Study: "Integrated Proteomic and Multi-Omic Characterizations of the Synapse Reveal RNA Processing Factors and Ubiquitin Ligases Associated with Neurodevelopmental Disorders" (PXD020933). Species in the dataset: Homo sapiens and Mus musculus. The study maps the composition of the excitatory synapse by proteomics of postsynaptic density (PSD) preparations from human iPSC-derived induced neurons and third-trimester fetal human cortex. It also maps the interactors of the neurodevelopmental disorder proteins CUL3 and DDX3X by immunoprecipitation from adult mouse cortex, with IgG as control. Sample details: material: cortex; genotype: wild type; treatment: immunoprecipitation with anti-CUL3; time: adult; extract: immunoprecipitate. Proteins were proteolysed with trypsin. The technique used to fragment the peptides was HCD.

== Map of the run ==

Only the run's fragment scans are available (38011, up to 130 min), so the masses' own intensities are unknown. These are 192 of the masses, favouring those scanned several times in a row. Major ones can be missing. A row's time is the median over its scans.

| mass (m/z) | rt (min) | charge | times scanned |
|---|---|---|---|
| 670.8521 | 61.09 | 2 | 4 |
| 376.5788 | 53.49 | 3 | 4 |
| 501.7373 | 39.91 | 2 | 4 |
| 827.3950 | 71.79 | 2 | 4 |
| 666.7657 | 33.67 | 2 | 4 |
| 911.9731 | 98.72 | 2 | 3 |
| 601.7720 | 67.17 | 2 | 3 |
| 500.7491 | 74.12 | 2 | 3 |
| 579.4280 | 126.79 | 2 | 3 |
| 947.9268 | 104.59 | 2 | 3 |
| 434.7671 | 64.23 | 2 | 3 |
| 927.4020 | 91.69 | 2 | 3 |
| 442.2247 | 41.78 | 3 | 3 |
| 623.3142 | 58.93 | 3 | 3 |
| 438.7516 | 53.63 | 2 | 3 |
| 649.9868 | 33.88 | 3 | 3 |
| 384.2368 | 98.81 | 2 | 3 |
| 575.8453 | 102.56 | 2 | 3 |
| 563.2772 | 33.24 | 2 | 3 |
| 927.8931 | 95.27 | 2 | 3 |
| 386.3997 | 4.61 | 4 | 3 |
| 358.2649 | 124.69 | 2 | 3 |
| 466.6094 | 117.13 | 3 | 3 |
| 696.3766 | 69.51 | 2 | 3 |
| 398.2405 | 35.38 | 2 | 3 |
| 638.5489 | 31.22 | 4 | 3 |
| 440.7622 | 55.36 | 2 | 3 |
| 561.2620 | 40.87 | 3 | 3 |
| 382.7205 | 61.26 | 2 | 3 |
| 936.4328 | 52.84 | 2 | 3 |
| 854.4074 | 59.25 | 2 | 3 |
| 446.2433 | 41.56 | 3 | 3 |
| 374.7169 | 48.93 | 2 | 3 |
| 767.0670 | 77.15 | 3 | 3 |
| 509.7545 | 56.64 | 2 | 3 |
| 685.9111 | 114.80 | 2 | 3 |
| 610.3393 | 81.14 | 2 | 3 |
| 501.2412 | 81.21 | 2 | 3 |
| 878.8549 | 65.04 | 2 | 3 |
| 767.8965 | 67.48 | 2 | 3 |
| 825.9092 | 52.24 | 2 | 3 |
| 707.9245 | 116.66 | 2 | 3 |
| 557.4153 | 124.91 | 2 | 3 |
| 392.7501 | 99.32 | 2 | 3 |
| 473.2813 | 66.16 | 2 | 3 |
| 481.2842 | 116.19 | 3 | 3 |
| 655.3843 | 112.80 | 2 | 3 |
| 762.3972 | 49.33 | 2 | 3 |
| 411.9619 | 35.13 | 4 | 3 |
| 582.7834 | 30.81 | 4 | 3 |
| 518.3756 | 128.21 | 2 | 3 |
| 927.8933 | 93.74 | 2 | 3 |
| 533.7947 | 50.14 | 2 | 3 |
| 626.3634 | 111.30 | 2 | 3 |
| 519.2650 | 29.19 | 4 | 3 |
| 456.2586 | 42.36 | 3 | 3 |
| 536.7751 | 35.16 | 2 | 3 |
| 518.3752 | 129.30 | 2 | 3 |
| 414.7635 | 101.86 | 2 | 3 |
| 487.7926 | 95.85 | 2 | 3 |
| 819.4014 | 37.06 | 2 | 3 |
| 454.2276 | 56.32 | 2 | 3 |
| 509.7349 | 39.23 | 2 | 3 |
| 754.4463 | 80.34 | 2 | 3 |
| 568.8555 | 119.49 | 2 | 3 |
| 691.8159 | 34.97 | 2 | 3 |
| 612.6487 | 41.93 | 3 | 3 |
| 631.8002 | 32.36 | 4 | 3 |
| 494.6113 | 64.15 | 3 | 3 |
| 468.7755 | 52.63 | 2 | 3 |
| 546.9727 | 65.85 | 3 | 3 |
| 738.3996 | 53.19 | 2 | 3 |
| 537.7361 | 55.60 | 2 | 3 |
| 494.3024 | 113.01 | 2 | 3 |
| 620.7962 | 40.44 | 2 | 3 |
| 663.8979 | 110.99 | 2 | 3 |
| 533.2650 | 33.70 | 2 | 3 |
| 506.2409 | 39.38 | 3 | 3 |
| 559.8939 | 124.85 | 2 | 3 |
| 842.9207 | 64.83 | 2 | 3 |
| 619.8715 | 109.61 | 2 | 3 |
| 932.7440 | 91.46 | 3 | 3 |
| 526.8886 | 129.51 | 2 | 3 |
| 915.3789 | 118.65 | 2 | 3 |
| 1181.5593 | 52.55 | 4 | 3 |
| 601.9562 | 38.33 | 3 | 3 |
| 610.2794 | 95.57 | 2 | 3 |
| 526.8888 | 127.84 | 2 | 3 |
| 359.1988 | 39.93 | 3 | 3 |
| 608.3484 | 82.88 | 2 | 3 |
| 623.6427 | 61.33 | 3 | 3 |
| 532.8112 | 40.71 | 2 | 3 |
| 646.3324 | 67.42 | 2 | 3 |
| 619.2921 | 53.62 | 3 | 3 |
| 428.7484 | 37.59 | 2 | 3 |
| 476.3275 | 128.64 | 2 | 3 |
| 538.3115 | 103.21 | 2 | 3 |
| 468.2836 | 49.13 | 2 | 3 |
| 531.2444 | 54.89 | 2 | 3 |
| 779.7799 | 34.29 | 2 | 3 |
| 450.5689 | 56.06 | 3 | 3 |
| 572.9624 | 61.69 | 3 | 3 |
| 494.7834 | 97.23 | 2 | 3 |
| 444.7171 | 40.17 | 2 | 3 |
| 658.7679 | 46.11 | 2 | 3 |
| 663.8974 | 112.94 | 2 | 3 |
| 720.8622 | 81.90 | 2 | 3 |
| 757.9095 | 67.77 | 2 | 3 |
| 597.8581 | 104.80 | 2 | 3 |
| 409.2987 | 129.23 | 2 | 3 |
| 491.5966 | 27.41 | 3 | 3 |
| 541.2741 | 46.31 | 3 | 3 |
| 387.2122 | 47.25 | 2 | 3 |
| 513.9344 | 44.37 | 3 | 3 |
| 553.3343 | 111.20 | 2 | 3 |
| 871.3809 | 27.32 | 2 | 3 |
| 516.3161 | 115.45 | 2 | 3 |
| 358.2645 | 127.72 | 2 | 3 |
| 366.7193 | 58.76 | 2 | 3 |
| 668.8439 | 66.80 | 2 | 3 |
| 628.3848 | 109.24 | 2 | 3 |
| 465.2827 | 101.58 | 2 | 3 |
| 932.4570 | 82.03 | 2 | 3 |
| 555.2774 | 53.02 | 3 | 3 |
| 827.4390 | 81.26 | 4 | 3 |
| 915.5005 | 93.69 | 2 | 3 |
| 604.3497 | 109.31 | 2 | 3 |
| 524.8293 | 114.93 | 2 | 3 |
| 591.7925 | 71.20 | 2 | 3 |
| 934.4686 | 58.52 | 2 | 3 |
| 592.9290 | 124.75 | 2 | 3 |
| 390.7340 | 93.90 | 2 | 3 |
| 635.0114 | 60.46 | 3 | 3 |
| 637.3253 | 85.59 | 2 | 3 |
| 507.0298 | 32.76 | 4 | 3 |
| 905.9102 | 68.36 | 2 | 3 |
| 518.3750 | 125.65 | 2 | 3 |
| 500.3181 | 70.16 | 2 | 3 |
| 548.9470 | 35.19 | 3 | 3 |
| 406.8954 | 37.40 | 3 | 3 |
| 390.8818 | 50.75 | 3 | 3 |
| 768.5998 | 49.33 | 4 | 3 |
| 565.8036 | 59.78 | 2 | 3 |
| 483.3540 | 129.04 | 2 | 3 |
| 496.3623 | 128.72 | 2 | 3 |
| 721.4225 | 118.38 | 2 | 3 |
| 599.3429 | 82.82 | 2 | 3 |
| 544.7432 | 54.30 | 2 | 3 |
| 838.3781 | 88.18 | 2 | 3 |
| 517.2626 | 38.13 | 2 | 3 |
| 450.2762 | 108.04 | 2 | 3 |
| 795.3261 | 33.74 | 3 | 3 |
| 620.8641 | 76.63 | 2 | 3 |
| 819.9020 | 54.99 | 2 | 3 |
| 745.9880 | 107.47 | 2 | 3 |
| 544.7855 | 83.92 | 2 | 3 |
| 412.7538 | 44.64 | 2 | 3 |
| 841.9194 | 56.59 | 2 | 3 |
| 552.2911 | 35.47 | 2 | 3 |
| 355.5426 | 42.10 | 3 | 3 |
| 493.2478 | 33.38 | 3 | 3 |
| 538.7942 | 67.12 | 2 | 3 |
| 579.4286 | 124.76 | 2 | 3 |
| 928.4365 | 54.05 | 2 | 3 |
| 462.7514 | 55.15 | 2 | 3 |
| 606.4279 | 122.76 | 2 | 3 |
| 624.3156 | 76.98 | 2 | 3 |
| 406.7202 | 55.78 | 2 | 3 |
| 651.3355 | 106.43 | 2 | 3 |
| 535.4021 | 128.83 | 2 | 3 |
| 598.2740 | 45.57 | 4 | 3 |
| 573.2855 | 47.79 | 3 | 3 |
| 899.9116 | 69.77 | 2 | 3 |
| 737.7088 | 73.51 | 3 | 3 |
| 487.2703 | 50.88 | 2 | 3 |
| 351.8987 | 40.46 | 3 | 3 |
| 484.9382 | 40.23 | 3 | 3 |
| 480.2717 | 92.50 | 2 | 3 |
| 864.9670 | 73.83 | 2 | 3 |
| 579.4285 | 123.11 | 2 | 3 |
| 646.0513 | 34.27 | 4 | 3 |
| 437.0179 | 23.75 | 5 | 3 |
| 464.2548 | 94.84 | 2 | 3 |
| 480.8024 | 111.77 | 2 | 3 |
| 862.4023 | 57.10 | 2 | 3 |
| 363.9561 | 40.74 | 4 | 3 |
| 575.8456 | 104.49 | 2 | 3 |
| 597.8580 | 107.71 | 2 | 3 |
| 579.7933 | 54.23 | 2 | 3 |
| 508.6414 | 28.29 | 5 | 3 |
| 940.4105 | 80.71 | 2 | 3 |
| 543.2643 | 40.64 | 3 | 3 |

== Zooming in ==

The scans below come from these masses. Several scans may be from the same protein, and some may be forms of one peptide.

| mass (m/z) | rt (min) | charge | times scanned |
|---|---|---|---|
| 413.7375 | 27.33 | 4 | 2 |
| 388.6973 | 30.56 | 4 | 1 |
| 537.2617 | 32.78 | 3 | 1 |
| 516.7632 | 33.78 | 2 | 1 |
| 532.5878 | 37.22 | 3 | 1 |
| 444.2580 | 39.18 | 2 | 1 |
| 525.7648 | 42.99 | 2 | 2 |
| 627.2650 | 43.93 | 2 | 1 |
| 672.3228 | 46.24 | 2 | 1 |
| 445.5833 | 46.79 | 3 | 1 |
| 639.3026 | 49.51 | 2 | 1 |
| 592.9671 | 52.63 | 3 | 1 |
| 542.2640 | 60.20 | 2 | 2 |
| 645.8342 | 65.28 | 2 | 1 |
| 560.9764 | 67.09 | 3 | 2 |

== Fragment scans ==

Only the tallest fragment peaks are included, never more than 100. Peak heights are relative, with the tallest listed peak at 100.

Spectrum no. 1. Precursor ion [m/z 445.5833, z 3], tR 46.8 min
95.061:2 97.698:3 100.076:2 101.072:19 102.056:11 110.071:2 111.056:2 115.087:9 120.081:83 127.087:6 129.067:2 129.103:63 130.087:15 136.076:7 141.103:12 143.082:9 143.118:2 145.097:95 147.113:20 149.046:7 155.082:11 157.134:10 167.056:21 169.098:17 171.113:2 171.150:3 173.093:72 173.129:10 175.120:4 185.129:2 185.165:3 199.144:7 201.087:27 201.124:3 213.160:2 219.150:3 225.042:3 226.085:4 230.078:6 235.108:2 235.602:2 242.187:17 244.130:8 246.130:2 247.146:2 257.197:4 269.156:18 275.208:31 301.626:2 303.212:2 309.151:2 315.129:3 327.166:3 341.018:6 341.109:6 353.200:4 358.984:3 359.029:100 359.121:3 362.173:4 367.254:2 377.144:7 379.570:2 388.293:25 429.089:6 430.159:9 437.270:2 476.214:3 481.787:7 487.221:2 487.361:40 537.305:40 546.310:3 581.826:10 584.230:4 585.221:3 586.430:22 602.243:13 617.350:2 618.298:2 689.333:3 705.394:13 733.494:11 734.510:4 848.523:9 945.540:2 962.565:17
Peptide: TAAENDFVVLKK 0.99
Source protein: Keratin, type II cytoskeletal 4 (KRT4, P19013, Homo sapiens) (or a close relative), a common contaminant
Annotated peaks: 102.06 (Imm-E), 115.09 (internal-AA-CO), 120.08 (Imm-F), 129.10 (y1-H2O), 130.09 (y1-NH3), 143.08 (internal-AA), 145.10 (a2), 147.11 (y1), 155.08 (b2-H2O), 171.15 (internal-VV-CO), 173.09 (b2), 185.17 (internal-VL-CO), 199.14 (internal-VV), 201.09 (internal-AE), 213.16 (internal-VL), 219.15 (internal-FV-CO), 230.08 (internal-ND), 242.19 (internal-LK), 244.13 (b3), 247.15 (internal-FV), 257.20 (y2-H2O), 275.21 (y2), 315.13 (internal-AEN), 341.11 (internal-END-H2O), 359.12 (internal-END), 362.17 (internal-DFV), 367.25 (y6++), 377.14 (internal-NDF), 388.29 (y3), 430.16 (internal-AEND), 476.21 (internal-NDFV), 481.79 (y8++), 487.36 (y4), 537.31 (y9-H2O++), 546.31 (y9++), 581.83 (y10++), 584.23 (b6-H2O), 585.22 (b6-NH3), 586.43 (y5), 602.24 (b6), 617.35 (y11++), 733.49 (y6), 848.52 (y7), 945.54 (y8-NH3), 962.57 (y8)

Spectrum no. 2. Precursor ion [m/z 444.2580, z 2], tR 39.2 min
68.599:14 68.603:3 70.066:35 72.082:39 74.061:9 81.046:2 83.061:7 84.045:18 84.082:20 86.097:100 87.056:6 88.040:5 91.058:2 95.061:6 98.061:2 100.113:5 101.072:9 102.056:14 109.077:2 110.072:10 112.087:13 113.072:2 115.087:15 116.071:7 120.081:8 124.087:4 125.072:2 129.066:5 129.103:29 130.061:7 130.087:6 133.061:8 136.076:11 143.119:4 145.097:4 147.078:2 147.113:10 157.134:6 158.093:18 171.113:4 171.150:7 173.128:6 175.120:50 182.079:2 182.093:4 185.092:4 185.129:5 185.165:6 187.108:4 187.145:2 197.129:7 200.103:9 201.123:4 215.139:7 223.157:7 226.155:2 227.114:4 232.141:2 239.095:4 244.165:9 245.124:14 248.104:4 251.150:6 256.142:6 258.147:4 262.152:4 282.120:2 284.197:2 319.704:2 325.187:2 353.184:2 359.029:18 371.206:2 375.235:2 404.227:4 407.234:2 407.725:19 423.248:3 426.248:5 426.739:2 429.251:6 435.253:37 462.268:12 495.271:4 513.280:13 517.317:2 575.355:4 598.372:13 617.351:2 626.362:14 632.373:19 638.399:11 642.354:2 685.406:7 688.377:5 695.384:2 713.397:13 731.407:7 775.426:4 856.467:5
Peptide: (ac)-GRGLSLSR 0.75
Source protein: Isoform 4 of Myelin basic protein (Mbp, P04370-4) (or a close relative), if the peptide is right
Annotated peaks: 86.10 (Imm-L/I), 112.09 (Imm-R-NH3), 158.09 (y1-NH3), 175.12 (y1), 245.12 (y2-NH3), 256.14 (b2), 258.15 (internal-GLS), 262.15 (y2), 375.24 (y3), 426.25 (b4), 435.25 (parent-H2O++), 462.27 (y4), 495.27 (b5-H2O), 513.28 (b5), 575.36 (y5), 598.37 (a6), 626.36 (b6), 632.37 (y6), 685.41 (a7), 695.38 (b7-H2O), 713.40 (b7)

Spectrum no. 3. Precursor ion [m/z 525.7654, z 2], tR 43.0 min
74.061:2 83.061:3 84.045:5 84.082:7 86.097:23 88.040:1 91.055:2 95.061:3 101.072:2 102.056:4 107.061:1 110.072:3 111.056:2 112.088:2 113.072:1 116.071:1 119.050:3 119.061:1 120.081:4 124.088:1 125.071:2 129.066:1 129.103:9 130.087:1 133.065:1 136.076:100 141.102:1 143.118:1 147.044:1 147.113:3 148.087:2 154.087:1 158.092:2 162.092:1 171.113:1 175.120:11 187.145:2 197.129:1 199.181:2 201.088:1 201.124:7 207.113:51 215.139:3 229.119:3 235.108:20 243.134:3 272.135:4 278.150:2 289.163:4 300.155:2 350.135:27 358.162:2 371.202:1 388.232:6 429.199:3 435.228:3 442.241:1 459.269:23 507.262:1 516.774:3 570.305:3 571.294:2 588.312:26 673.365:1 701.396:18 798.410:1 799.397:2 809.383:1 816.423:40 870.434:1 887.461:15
Peptide: YADLEAVNR 0.99
Source protein: Rho-related BTB domain-containing protein 2 (Rhobtb2, Q91V93) (or a close relative)
Annotated peaks: 84.05 (Imm-E-H2O), 86.10 (Imm-L/I), 88.04 (Imm-D), 102.06 (Imm-E), 112.09 (Imm-R-NH3), 136.08 (Imm-Y), 143.12 (internal-AV-CO), 158.09 (y1-NH3), 171.11 (internal-AV), 175.12 (y1), 201.09 (internal-EA), 201.12 (internal-DL-CO), 207.11 (a2), 215.14 (internal-LE-CO), 229.12 (internal-DL), 235.11 (b2), 243.13 (internal-LE), 272.14 (y2-NH3), 289.16 (y2), 300.16 (internal-ADL), 350.14 (b3), 358.16 (internal-DLE), 371.20 (y3-NH3), 388.23 (y3), 429.20 (internal-ADLE), 435.23 (y8-H2O++), 442.24 (y4-NH3), 459.27 (y4), 570.31 (y5-H2O), 588.31 (y5), 701.40 (y6), 798.41 (y7-H2O), 799.40 (y7-NH3), 816.42 (y7), 870.43 (y8-NH3), 887.46 (y8)

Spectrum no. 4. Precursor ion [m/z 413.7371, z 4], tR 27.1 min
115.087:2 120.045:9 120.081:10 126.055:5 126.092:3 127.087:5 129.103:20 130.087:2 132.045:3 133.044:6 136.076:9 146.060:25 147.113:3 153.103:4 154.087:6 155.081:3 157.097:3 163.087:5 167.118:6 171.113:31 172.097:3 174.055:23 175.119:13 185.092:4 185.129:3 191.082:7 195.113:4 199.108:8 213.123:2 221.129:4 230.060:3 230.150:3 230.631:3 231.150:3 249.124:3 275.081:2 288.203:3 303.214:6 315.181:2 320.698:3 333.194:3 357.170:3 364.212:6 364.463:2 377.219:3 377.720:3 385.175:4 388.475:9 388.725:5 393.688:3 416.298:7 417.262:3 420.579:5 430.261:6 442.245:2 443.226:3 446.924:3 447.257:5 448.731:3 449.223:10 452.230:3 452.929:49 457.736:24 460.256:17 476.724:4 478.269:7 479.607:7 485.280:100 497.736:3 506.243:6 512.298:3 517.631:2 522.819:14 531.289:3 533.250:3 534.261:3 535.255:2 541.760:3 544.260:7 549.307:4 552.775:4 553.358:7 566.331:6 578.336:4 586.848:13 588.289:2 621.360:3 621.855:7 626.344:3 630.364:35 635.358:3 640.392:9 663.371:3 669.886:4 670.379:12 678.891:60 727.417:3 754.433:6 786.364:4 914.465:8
Peptide: TPPPSQGKGR(me)GLSLSR 0.80
Source protein: Isoform 4 of Myelin basic protein (Mbp, P04370-4) (or a close relative), if the peptide is right
Annotated peaks: 157.10 (internal-PS-CO), 167.12 (internal-PP-CO), 171.11 (a2), 175.12 (y1), 185.09 (internal-PS), 195.11 (internal-PP), 199.11 (b2), 364.21 (y14++++), 364.46 (y14++++ 13C), 388.48 (y15++++), 388.73 (y15++++ 13C), 420.58 (y12+++), 430.26 (y8++), 452.93 (y13+++), 485.28 (y14+++), 517.63 (y15+++), 522.82 (y10++), 578.34 (y11-NH3++), 586.85 (y11++), 621.36 (y12-H2O++), 621.86 (y12-NH3++), 630.36 (y12++), 669.89 (y13-H2O++), 670.38 (y13-NH3++), 678.89 (y13++), 727.42 (y14++)

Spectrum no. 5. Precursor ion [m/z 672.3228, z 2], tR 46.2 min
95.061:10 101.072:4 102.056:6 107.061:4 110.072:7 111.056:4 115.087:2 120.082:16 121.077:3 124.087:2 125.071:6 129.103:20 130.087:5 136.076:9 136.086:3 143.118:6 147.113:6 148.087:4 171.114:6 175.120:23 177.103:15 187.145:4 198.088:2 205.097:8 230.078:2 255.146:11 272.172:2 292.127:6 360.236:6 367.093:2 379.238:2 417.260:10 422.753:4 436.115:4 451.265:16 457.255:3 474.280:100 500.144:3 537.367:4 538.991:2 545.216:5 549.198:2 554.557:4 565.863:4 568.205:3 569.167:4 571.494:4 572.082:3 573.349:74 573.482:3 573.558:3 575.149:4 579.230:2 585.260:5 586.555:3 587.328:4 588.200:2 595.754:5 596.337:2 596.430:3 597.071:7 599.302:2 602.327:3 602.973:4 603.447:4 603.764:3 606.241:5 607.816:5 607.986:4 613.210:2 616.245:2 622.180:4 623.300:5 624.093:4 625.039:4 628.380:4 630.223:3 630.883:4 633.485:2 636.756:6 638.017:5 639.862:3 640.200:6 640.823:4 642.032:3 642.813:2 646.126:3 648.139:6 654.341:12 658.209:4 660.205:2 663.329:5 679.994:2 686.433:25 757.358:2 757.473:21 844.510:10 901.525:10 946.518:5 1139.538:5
Peptide: GFSC(triox)GSAIVGGGKR 0.90
Source protein: Keratin, type II cytoskeletal 4 (KRT4, P19013, Homo sapiens) (or a close relative), a common contaminant
Annotated peaks: 120.08 (Imm-F), 175.12 (y1), 177.10 (a2), 205.10 (b2), 292.13 (b3), 360.24 (y3), 367.09 (internal-C(triox)GSA), 379.24 (y8++), 417.26 (y4), 422.75 (y9++), 451.27 (y10++), 457.26 (y5-NH3), 474.28 (y5), 500.14 (b5), 569.17 (b6-H2O), 573.35 (y6), 585.26 (b13++), 630.22 (a7), 640.20 (b7-H2O), 658.21 (b7), 663.33 (parent-H2O++), 686.43 (y7), 757.47 (y8), 844.51 (y9), 901.53 (y10), 1139.54 (y12)

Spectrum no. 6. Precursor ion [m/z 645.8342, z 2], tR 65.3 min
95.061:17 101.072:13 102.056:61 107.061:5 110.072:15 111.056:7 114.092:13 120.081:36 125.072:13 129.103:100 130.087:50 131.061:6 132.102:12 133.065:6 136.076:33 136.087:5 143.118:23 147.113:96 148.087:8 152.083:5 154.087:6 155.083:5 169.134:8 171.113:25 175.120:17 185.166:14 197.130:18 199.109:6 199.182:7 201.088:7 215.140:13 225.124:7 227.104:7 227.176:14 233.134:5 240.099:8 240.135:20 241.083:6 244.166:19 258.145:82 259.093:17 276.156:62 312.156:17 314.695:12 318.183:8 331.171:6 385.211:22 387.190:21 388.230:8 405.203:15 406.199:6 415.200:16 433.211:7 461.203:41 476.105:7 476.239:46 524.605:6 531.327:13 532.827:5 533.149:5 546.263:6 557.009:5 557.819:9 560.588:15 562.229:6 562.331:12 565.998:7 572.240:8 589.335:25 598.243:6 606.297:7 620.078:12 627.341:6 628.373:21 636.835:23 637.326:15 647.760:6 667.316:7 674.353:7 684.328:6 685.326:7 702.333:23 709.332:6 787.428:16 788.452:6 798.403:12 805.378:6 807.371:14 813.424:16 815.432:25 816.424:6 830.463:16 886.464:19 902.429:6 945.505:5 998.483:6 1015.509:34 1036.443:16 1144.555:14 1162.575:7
Peptide: (fo)-STRESLIAEEK 0.30 / S(fo)TRESLIAEEK 0.20 / STRES(fo)LIAEEK 0.20 / ST(fo)RESLIAEEK 0.10
Source protein: Phospholipid phosphatase-related protein type 1 (Plppr1, Q8BFZ2), if the peptide is right
Annotated peaks for the first candidate: 102.06 (Imm-E), 129.10 (y1-H2O), 130.09 (y1-NH3), 147.11 (y1), 258.15 (y2-H2O), 276.16 (y2), 387.19 (y3-H2O), 405.20 (y3), 476.24 (y4), 572.24 (b5-NH3), 636.84 (parent-H2O++), 637.33 (parent-NH3++), 684.33 (b6-H2O), 685.33 (b6-NH3), 798.40 (b7-NH3), 815.43 (b7), 886.46 (b8), 998.48 (b9-NH3), 1015.51 (b9), 1144.56 (b10)

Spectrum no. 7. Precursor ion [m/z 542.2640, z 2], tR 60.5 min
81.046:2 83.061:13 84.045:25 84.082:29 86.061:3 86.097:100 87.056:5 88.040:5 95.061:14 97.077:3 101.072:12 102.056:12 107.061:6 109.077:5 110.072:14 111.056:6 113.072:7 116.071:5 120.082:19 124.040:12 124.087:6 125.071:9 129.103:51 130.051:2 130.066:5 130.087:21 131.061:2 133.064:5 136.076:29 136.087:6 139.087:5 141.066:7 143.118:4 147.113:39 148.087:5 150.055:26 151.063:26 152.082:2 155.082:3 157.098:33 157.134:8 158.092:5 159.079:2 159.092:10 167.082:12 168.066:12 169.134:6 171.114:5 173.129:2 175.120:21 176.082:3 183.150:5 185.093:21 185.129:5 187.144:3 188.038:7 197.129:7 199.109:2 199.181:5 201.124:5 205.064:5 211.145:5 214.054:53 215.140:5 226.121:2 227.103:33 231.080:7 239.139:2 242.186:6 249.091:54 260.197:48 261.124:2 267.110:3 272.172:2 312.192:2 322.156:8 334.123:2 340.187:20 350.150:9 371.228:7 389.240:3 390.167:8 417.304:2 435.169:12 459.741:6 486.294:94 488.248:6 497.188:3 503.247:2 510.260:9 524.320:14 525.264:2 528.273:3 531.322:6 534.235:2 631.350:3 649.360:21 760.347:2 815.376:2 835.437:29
Peptide: TM(ox)WYPEIK 0.99
Source protein: Rho-related BTB domain-containing protein 2 (Rhobtb2, Q91V93)
Annotated peaks: 84.05 (Imm-E-H2O), 84.08 (Imm-K-NH3), 86.10 (Imm-L/I), 102.06 (Imm-E), 129.10 (y1-H2O), 130.09 (y1-NH3), 136.08 (Imm-Y), 147.11 (y1), 159.09 (Imm-W), 185.09 (b2-CH4SO), 231.08 (b2-H2O), 242.19 (y2-H2O), 249.09 (b2), 260.20 (y2), 340.19 (internal-PEI), 371.23 (y3-H2O), 389.24 (y3), 390.17 (internal-YPE), 435.17 (b3), 486.29 (y4), 497.19 (internal-M(ox)WY), 534.24 (b4-CH4SO), 631.35 (y5-H2O), 649.36 (y5), 835.44 (y6)

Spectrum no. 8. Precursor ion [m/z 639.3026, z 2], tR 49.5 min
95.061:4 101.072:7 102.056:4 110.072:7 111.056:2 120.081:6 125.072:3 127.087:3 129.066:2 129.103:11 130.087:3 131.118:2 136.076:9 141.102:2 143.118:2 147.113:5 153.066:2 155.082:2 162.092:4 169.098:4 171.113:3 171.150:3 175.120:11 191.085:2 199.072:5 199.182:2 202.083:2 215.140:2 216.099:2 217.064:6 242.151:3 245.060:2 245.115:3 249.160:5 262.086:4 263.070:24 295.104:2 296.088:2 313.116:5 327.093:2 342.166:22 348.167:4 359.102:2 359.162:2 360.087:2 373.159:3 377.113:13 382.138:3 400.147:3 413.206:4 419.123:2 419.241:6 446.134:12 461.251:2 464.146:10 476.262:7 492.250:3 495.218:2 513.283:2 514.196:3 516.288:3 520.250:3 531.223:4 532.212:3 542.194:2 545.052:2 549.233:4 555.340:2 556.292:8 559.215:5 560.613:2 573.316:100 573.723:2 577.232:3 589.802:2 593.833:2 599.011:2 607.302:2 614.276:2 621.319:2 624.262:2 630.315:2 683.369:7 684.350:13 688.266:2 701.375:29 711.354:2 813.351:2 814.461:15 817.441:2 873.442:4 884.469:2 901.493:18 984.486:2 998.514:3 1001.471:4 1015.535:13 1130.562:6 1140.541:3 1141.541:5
Peptide: M(ox)DNSIQPGPFR 0.99
Source protein: Rho-related BTB domain-containing protein 2 (Rhobtb2, Q91V93)
Annotated peaks: 101.07 (Imm-Q), 120.08 (Imm-F), 127.09 (internal-PG-CO), 155.08 (internal-PG), 175.12 (y1), 199.07 (b2-CH4SO), 202.08 (internal-NS), 242.15 (internal-IQ), 245.06 (b2-H2O), 263.07 (b2), 313.12 (b3-CH4SO), 359.10 (b3-H2O), 360.09 (b3-NH3), 377.11 (b3), 400.15 (b4-CH4SO), 419.24 (y3), 446.13 (b4-H2O), 464.15 (b4), 476.26 (y4), 549.23 (a5), 556.29 (y5-NH3), 559.22 (b5-H2O), 573.32 (y5), 577.23 (b5), 607.30 (parent-CH4SO++), 684.35 (y6-NH3), 688.27 (b6-NH3), 701.38 (y6), 814.46 (y7), 884.47 (y8-NH3), 901.49 (y8), 998.51 (y9-NH3), 1015.54 (y9), 1130.56 (y10)

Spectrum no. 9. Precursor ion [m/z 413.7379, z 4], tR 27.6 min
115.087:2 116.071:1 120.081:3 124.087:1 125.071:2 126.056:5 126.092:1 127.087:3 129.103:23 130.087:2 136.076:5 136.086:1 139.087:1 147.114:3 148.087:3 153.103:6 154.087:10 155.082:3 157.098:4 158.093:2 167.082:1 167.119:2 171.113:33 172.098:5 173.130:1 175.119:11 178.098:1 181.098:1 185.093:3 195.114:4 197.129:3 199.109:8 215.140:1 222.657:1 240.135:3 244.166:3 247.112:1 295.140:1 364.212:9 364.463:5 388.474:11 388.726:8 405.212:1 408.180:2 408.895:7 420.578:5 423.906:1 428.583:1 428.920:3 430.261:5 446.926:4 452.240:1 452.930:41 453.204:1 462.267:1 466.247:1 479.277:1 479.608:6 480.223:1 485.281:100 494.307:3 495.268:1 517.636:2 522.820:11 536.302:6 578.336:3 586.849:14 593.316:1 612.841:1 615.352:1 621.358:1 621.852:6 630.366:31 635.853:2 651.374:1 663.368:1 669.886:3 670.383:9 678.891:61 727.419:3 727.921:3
Peptide: TPPPSQGKGR(me)GLSLSR 0.85
Source protein: Isoform 4 of Myelin basic protein (Mbp, P04370-4) (or a close relative)
Annotated peaks: 157.10 (internal-PS-CO), 158.09 (y1-NH3), 167.08 (internal-PS-H2O), 167.12 (internal-PP-CO), 171.11 (a2), 175.12 (y1), 181.10 (b2-H2O), 185.09 (internal-PS), 195.11 (internal-PP), 199.11 (b2), 364.21 (y14++++), 364.46 (y14++++ 13C), 388.47 (y15++++), 388.73 (y15++++ 13C), 420.58 (y12+++), 430.26 (y8++), 452.93 (y13+++), 462.27 (y4), 485.28 (y14+++), 494.31 (y9++), 517.64 (y15+++), 522.82 (y10++), 578.34 (y11-NH3++), 586.85 (y11++), 615.35 (y6-NH3), 621.36 (y12-H2O++), 621.85 (y12-NH3++), 630.37 (y12++), 669.89 (y13-H2O++), 670.38 (y13-NH3++), 678.89 (y13++), 727.42 (y14++), 727.92 (y14++ 13C)

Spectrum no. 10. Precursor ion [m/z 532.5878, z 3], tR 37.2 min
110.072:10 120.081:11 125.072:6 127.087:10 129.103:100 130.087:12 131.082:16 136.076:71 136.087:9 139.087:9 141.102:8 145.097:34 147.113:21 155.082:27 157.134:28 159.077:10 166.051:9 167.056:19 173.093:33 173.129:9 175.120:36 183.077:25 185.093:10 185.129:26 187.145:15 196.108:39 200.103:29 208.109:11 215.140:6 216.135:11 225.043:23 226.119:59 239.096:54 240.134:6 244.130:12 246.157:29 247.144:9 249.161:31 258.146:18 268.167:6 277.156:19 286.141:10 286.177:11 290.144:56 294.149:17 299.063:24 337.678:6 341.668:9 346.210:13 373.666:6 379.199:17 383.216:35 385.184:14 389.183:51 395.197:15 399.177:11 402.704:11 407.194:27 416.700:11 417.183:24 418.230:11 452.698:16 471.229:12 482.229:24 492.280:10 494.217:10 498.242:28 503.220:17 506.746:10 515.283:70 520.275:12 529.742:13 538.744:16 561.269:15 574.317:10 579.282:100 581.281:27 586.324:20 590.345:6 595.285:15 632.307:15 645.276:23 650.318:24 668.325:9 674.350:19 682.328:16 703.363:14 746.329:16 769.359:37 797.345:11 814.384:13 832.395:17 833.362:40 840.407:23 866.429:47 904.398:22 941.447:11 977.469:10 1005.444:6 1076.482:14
Peptide: (fo)-SKYLATASTM(ox)DHAR 0.85
Source protein: Isoform 4 of Myelin basic protein (Mbp, P04370-4) (or a close relative)
Annotated peaks: 110.07 (Imm-H), 136.08 (Imm-Y), 175.12 (y1), 216.14 (a2), 226.12 (b2-H2O), 244.13 (b2), 246.16 (y2), 268.17 (internal-LAT-H2O), 286.18 (internal-LAT), 337.68 (b6-H2O++), 341.67 (y6-CH4SO++), 373.67 (y6++), 379.20 (a3), 383.22 (y3), 385.18 (y7-CH4SO++), 389.18 (b3-H2O), 407.19 (b3), 417.18 (y7++), 452.70 (y8++), 471.23 (y9-CH4SO++), 492.28 (a4), 494.22 (y9-H2O++), 498.24 (y4), 503.22 (y9++), 506.75 (y10-CH4SO++), 520.28 (b4), 529.74 (y10-H2O++), 538.74 (y10++), 581.28 (y5-CH4SO), 595.29 (y11++), 645.28 (y5), 674.35 (b6-H2O), 682.33 (y6-CH4SO), 746.33 (y6), 769.36 (y7-CH4SO), 833.36 (y7), 904.40 (y8), 941.45 (y9-CH4SO), 1005.44 (y9), 1076.48 (y10)

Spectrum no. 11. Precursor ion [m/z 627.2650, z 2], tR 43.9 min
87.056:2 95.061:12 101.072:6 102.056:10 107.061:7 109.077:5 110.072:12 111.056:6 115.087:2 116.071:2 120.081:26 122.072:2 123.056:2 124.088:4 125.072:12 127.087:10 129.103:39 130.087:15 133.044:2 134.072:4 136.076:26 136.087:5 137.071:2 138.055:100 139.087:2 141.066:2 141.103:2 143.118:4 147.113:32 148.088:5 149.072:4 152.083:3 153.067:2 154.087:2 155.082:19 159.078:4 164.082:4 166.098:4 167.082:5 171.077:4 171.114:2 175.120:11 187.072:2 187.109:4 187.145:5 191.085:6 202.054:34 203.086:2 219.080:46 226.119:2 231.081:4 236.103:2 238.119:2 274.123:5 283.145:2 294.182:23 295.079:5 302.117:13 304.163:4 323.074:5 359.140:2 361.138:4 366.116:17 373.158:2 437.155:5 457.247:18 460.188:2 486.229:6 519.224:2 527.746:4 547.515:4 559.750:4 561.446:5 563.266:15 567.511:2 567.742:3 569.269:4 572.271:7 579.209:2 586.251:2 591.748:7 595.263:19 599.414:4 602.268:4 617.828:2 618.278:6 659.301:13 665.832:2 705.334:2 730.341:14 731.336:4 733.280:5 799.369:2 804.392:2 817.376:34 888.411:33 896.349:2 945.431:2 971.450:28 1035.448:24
Peptide: AM(ox)M(ox)ASASDYFK 0.99
Source protein: Kelch-like protein 9 (Klhl9, Q6ZPT1)
Annotated peaks: 120.08 (Imm-F), 129.10 (y1-H2O), 130.09 (y1-NH3), 136.08 (Imm-Y), 147.11 (y1), 155.08 (b2-CH4SO), 191.09 (a2), 219.08 (b2), 294.18 (y2), 302.12 (b3-CH4SO), 361.14 (internal-SASD), 366.12 (b3), 373.16 (b4-CH4SO), 437.16 (b4), 457.25 (y3), 460.19 (b5-CH4SO), 559.75 (y10-CH4SO++), 572.27 (y4), 591.75 (y10++), 595.26 (parent-CH4SO++), 659.30 (y5), 730.34 (y6), 733.28 (b8-CH4SO), 799.37 (y7-H2O), 817.38 (y7), 888.41 (y8), 896.35 (b9-CH4SO), 971.45 (y9-CH4SO), 1035.45 (y9)

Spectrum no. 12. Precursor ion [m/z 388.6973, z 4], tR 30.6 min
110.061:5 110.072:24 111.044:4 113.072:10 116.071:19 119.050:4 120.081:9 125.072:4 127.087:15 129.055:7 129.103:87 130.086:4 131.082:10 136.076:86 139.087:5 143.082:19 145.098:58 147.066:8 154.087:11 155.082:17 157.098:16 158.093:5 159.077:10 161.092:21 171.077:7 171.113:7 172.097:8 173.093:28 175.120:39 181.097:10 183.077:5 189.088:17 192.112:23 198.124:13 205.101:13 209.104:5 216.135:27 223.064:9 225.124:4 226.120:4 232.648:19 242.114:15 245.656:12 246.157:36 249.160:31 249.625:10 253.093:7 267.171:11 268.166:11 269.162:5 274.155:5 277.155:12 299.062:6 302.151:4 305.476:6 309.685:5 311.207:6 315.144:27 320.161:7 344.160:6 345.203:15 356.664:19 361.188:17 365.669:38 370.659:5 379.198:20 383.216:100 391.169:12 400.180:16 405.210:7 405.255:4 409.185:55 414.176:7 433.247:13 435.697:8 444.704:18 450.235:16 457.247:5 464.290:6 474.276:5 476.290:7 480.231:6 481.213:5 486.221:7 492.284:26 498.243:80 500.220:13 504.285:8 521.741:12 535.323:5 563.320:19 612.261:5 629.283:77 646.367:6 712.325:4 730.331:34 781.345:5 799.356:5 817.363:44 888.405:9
Against scan 10, this peptide measures about 43.98 Da lighter. The peaks in common include that scan's y1, y2, y3 and y4.
Peptide: SKYLATASTMDHAR 0.99
Source protein: Isoform 4 of Myelin basic protein (Mbp, P04370-4) (or a close relative)
Annotated peaks: 110.07 (Imm-H), 131.08 (internal-AS-CO), 136.08 (Imm-Y), 145.10 (internal-AT-CO), 155.08 (internal-AT-H2O), 158.09 (y1-NH3), 159.08 (internal-AS), 161.09 (internal-ST-CO), 171.08 (internal-ST-H2O), 173.09 (internal-AT), 175.12 (y1), 181.10 (b3-H2O++), 189.09 (internal-ST), 192.11 (y3++), 198.12 (b2-H2O), 209.10 (internal-HA), 216.14 (b2), 246.16 (y2), 249.16 (internal-YL-CO), 249.63 (y4++), 253.09 (internal-DH), 277.16 (internal-YL), 315.14 (y5++), 356.66 (y6-H2O++), 361.19 (b3-H2O), 365.67 (y6++), 379.20 (b3), 383.22 (y3), 400.18 (y7-H2O++), 409.19 (y7++), 435.70 (y8-H2O++), 444.70 (y8++), 464.29 (a4), 474.28 (b4-H2O), 476.29 (internal-KYLA), 480.23 (y4-H2O), 481.21 (y4-NH3), 486.22 (y9-H2O++), 492.28 (b4), 498.24 (y4), 521.74 (y10-H2O++), 535.32 (a5), 563.32 (b5), 612.26 (y5-NH3), 629.28 (y5), 712.33 (y6-H2O), 730.33 (y6), 799.36 (y7-H2O), 817.36 (y7), 888.41 (y8)

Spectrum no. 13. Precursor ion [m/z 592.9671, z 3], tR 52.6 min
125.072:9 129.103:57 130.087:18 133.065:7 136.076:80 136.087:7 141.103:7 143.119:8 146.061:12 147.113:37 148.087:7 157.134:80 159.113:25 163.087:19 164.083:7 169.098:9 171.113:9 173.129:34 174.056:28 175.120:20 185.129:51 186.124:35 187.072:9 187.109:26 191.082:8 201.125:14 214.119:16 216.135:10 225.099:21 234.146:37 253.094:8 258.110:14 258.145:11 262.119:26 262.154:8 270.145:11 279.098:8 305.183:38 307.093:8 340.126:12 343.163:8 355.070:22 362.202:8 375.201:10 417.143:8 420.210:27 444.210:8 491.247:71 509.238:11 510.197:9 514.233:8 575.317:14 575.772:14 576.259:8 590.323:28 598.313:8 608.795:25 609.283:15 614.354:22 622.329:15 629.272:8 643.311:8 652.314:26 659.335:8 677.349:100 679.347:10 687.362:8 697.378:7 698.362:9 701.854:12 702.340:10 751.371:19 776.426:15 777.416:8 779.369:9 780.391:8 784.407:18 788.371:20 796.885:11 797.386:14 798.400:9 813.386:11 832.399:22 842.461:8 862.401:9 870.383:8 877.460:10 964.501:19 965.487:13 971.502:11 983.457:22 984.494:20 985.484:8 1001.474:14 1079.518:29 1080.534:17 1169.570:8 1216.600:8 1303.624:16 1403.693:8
Peptide: LAW(kyn)VSHDSTVSVADASK 0.90
Source protein: Actin-related protein 2/3 complex subunit 1A (Arpc1a, Q9R0Q6)
Annotated peaks: 129.10 (y1-H2O), 130.09 (y1-NH3), 143.12 (internal-VA-CO), 147.11 (y1), 157.13 (a2), 159.11 (internal-VS-CO), 169.10 (internal-VS-H2O), 171.11 (internal-VA), 173.13 (internal-TV-CO), 185.13 (b2), 187.07 (internal-AD), 187.11 (internal-VS), 201.13 (internal-TV), 216.14 (y2-H2O), 225.10 (internal-SH), 234.15 (y2), 253.09 (internal-HD), 258.11 (internal-ADA), 258.15 (internal-SVA), 262.12 (internal-AW(kyn)), 305.18 (y3), 340.13 (internal-SHD), 375.20 (b3), 420.21 (y4), 491.25 (y5), 590.32 (y6), 608.80 (y12++), 643.31 (y13-H2O++), 652.31 (y13++), 659.34 (y7-H2O), 677.35 (y7), 679.35 (b13++), 698.36 (b6), 701.85 (y14++), 776.43 (y8), 788.37 (y15-NH3++), 796.89 (y15++), 797.39 (y15++ 13C), 813.39 (b7), 832.40 (y16++), 877.46 (y9), 964.50 (y10), 983.46 (b9-H2O), 1001.47 (b9), 1079.52 (y11), 1169.57 (b11-H2O), 1216.60 (y12), 1303.62 (y13)

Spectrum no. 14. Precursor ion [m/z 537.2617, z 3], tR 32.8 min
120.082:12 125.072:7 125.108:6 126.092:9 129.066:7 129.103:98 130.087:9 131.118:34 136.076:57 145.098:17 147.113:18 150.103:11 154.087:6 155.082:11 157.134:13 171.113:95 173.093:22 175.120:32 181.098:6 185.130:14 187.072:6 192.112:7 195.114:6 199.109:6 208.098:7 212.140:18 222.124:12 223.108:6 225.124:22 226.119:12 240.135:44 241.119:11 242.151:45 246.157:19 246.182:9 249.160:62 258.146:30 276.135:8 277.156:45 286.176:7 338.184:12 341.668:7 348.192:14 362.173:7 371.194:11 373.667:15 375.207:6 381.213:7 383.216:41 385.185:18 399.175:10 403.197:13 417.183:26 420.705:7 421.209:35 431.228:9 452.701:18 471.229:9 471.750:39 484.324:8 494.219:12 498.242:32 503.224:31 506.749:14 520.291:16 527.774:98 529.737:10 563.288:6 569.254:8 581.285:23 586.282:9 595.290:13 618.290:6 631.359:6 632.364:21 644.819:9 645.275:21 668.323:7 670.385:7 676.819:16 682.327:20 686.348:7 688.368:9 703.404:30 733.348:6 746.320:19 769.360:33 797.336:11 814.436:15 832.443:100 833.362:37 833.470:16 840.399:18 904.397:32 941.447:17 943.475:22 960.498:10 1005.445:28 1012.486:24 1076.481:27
Compared with scan 10, this peptide measures about 14.02 Da heavier. The peaks in common include that scan's y7, y7++, y8, y8++, y9, y9++, y10 and y11++. Shifted by that mass: that scan's b2 to 258.15, b3 to 421.21.
Peptide: (ac)-SKYLATASTM(ox)DHAR 0.90
Source protein: Isoform 4 of Myelin basic protein (Mbp, P04370-4) (or a close relative)
Annotated peaks: 136.08 (Imm-Y), 175.12 (y1), 192.11 (y3++), 240.14 (b2-H2O), 241.12 (b2-NH3), 246.16 (y2), 258.15 (b2), 286.18 (internal-LAT), 341.67 (y6-CH4SO++), 348.19 (internal-YLA), 373.67 (y6++), 383.22 (y3), 385.19 (y7-CH4SO++), 403.20 (b3-H2O), 417.18 (y7++), 420.71 (y8-CH4SO++), 421.21 (b3), 452.70 (y8++), 471.23 (y9-CH4SO++), 494.22 (y9-H2O++), 498.24 (y4), 503.22 (y9++), 529.74 (y10-H2O++), 563.29 (y11-CH4SO++), 581.29 (y5-CH4SO), 586.28 (y11-H2O++), 595.29 (y11++), 644.82 (y12-CH4SO++), 645.28 (y5), 676.82 (y12++), 682.33 (y6-CH4SO), 688.37 (b6-H2O), 746.32 (y6), 769.36 (y7-CH4SO), 833.36 (y7), 840.40 (y8-CH4SO), 904.40 (y8), 941.45 (y9-CH4SO), 1005.45 (y9), 1012.49 (y10-CH4SO), 1076.48 (y10)

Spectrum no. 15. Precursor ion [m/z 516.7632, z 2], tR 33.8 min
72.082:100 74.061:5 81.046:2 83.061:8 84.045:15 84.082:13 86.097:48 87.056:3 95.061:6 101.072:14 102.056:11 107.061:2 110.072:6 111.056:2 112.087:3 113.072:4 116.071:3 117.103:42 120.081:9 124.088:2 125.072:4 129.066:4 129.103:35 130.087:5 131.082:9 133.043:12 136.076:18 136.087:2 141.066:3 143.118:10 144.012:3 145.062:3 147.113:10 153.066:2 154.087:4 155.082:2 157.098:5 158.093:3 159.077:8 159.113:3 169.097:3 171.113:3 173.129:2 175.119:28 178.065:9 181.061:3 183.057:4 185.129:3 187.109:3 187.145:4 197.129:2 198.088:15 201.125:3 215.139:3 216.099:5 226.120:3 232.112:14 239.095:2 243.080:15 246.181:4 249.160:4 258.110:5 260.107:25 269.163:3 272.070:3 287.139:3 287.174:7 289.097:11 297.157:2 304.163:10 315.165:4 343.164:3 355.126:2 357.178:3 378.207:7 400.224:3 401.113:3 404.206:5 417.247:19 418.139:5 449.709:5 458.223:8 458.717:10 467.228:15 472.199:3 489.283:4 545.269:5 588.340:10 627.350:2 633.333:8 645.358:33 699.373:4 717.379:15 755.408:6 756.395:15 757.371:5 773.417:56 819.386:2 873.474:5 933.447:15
Peptide: VC(cam)QEVLER 0.99
Source protein: Rho-related BTB domain-containing protein 2 (Rhobtb2, Q91V93) (or a close relative)
Annotated peaks: 72.08 (Imm-V), 84.05 (Imm-E-H2O), 86.10 (Imm-L/I), 101.07 (Imm-Q), 102.06 (Imm-E), 112.09 (Imm-R-NH3), 133.04 (Imm-C(cam)), 158.09 (y1-NH3), 175.12 (y1), 232.11 (a2), 258.11 (internal-QE), 260.11 (b2), 287.14 (y2-NH3), 289.10 (internal-C(cam)Q), 304.16 (y2), 357.18 (internal-QEV), 378.21 (y6-H2O++), 400.22 (y3-NH3), 417.25 (y3), 418.14 (internal-C(cam)QE), 458.22 (y7-H2O++), 458.72 (y7-NH3++), 467.23 (y7++), 627.35 (y5-H2O), 645.36 (y5), 755.41 (y6-H2O), 756.40 (y6-NH3), 773.42 (y6), 933.45 (y7)

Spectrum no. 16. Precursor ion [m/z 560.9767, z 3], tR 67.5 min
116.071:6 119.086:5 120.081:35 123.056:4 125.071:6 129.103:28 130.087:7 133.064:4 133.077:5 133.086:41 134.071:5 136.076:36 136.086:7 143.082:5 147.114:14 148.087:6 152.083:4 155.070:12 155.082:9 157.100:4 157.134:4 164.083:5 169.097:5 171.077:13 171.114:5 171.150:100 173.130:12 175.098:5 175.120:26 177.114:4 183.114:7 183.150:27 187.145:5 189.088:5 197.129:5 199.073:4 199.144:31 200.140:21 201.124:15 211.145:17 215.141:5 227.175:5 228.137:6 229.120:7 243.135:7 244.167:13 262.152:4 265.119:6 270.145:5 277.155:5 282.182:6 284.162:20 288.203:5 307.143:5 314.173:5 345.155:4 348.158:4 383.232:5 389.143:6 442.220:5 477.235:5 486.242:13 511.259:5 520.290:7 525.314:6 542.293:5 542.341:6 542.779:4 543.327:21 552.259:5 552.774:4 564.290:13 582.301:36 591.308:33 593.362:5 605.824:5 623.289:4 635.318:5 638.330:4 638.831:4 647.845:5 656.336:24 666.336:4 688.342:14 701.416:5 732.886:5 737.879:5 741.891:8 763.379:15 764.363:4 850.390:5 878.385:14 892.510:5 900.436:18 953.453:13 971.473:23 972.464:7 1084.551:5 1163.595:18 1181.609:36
Peptide: VVSTLPITHQDW(ox)LR 0.60 / VVSTLPITH(ox)QDWLR 0.10
Annotated peaks for the first candidate: 171.15 (a2), 175.12 (y1), 199.14 (b2), 288.20 (y2), 477.24 (y7-H2O++), 486.24 (y7++), 542.78 (y8++), 582.30 (y9-H2O++), 591.31 (y9++), 647.85 (y10++), 732.89 (y12-H2O++), 741.89 (y12++), 953.45 (y7-H2O), 971.47 (y7), 1084.55 (y8), 1163.60 (y9-H2O), 1181.61 (y9)

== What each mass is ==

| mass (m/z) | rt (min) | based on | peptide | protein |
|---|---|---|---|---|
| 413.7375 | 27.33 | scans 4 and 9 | TPPPSQGKGR(me)GLSLSR | Mbp (or a close relative) |
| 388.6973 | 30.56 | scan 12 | SKYLATASTMDHAR | Mbp (or a close relative) |
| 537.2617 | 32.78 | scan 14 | (ac)-SKYLATASTM(ox)DHAR | Mbp (or a close relative) |
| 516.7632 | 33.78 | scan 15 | VC(cam)QEVLER | Rhobtb2 (or a close relative) |
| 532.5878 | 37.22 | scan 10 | (fo)-SKYLATASTM(ox)DHAR | Mbp (or a close relative) |
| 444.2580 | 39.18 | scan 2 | (ac)-GRGLSLSR (uncertain) | Mbp (or a close relative), if the peptide is right |
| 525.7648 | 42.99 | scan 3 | YADLEAVNR | Rhobtb2 (or a close relative) |
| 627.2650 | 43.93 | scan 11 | AM(ox)M(ox)ASASDYFK | Klhl9 |
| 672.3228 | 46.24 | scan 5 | GFSC(triox)GSAIVGGGKR | KRT4 of Homo sapiens (or a close relative), a contaminant |
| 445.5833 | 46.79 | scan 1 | TAAENDFVVLKK | KRT4 of Homo sapiens (or a close relative), a contaminant |
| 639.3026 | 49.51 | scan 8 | M(ox)DNSIQPGPFR | Rhobtb2 |
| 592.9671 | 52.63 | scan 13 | LAW(kyn)VSHDSTVSVADASK | Arpc1a |
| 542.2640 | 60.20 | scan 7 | TM(ox)WYPEIK | Rhobtb2 |
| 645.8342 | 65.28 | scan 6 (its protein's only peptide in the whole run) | (fo)-STRESLIAEEK (only a guess) | Plppr1, if the peptide is right (rests on one peptide) |
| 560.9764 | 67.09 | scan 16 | VVSTLPITHQDW(ox)LR (uncertain) | - |

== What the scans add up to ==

- Scans 1 and 5: 2 peptides of Keratin, type II cytoskeletal 4 (KRT4, P19013, Homo sapiens), a common contaminant. These scans cover residues 14-27 and 235-246 of its 520 residues.
- Scans 3, 7, 8 and 15: 4 peptides of Rho-related BTB domain-containing protein 2 (Rhobtb2, Q91V93). These scans cover residues 61-68, 120-127, 146-154 and 417-427 of its 728 residues. 2 of the peptides could also come from a close relative.
- Scans 9, 10, 12 and 14: 2 peptides of Isoform 4 of Myelin basic protein (Mbp, P04370-4). These scans cover residues 11-24 and 122-137 of its 195 residues. Each could also come from a close relative. Scans 2 and 4 may belong here too.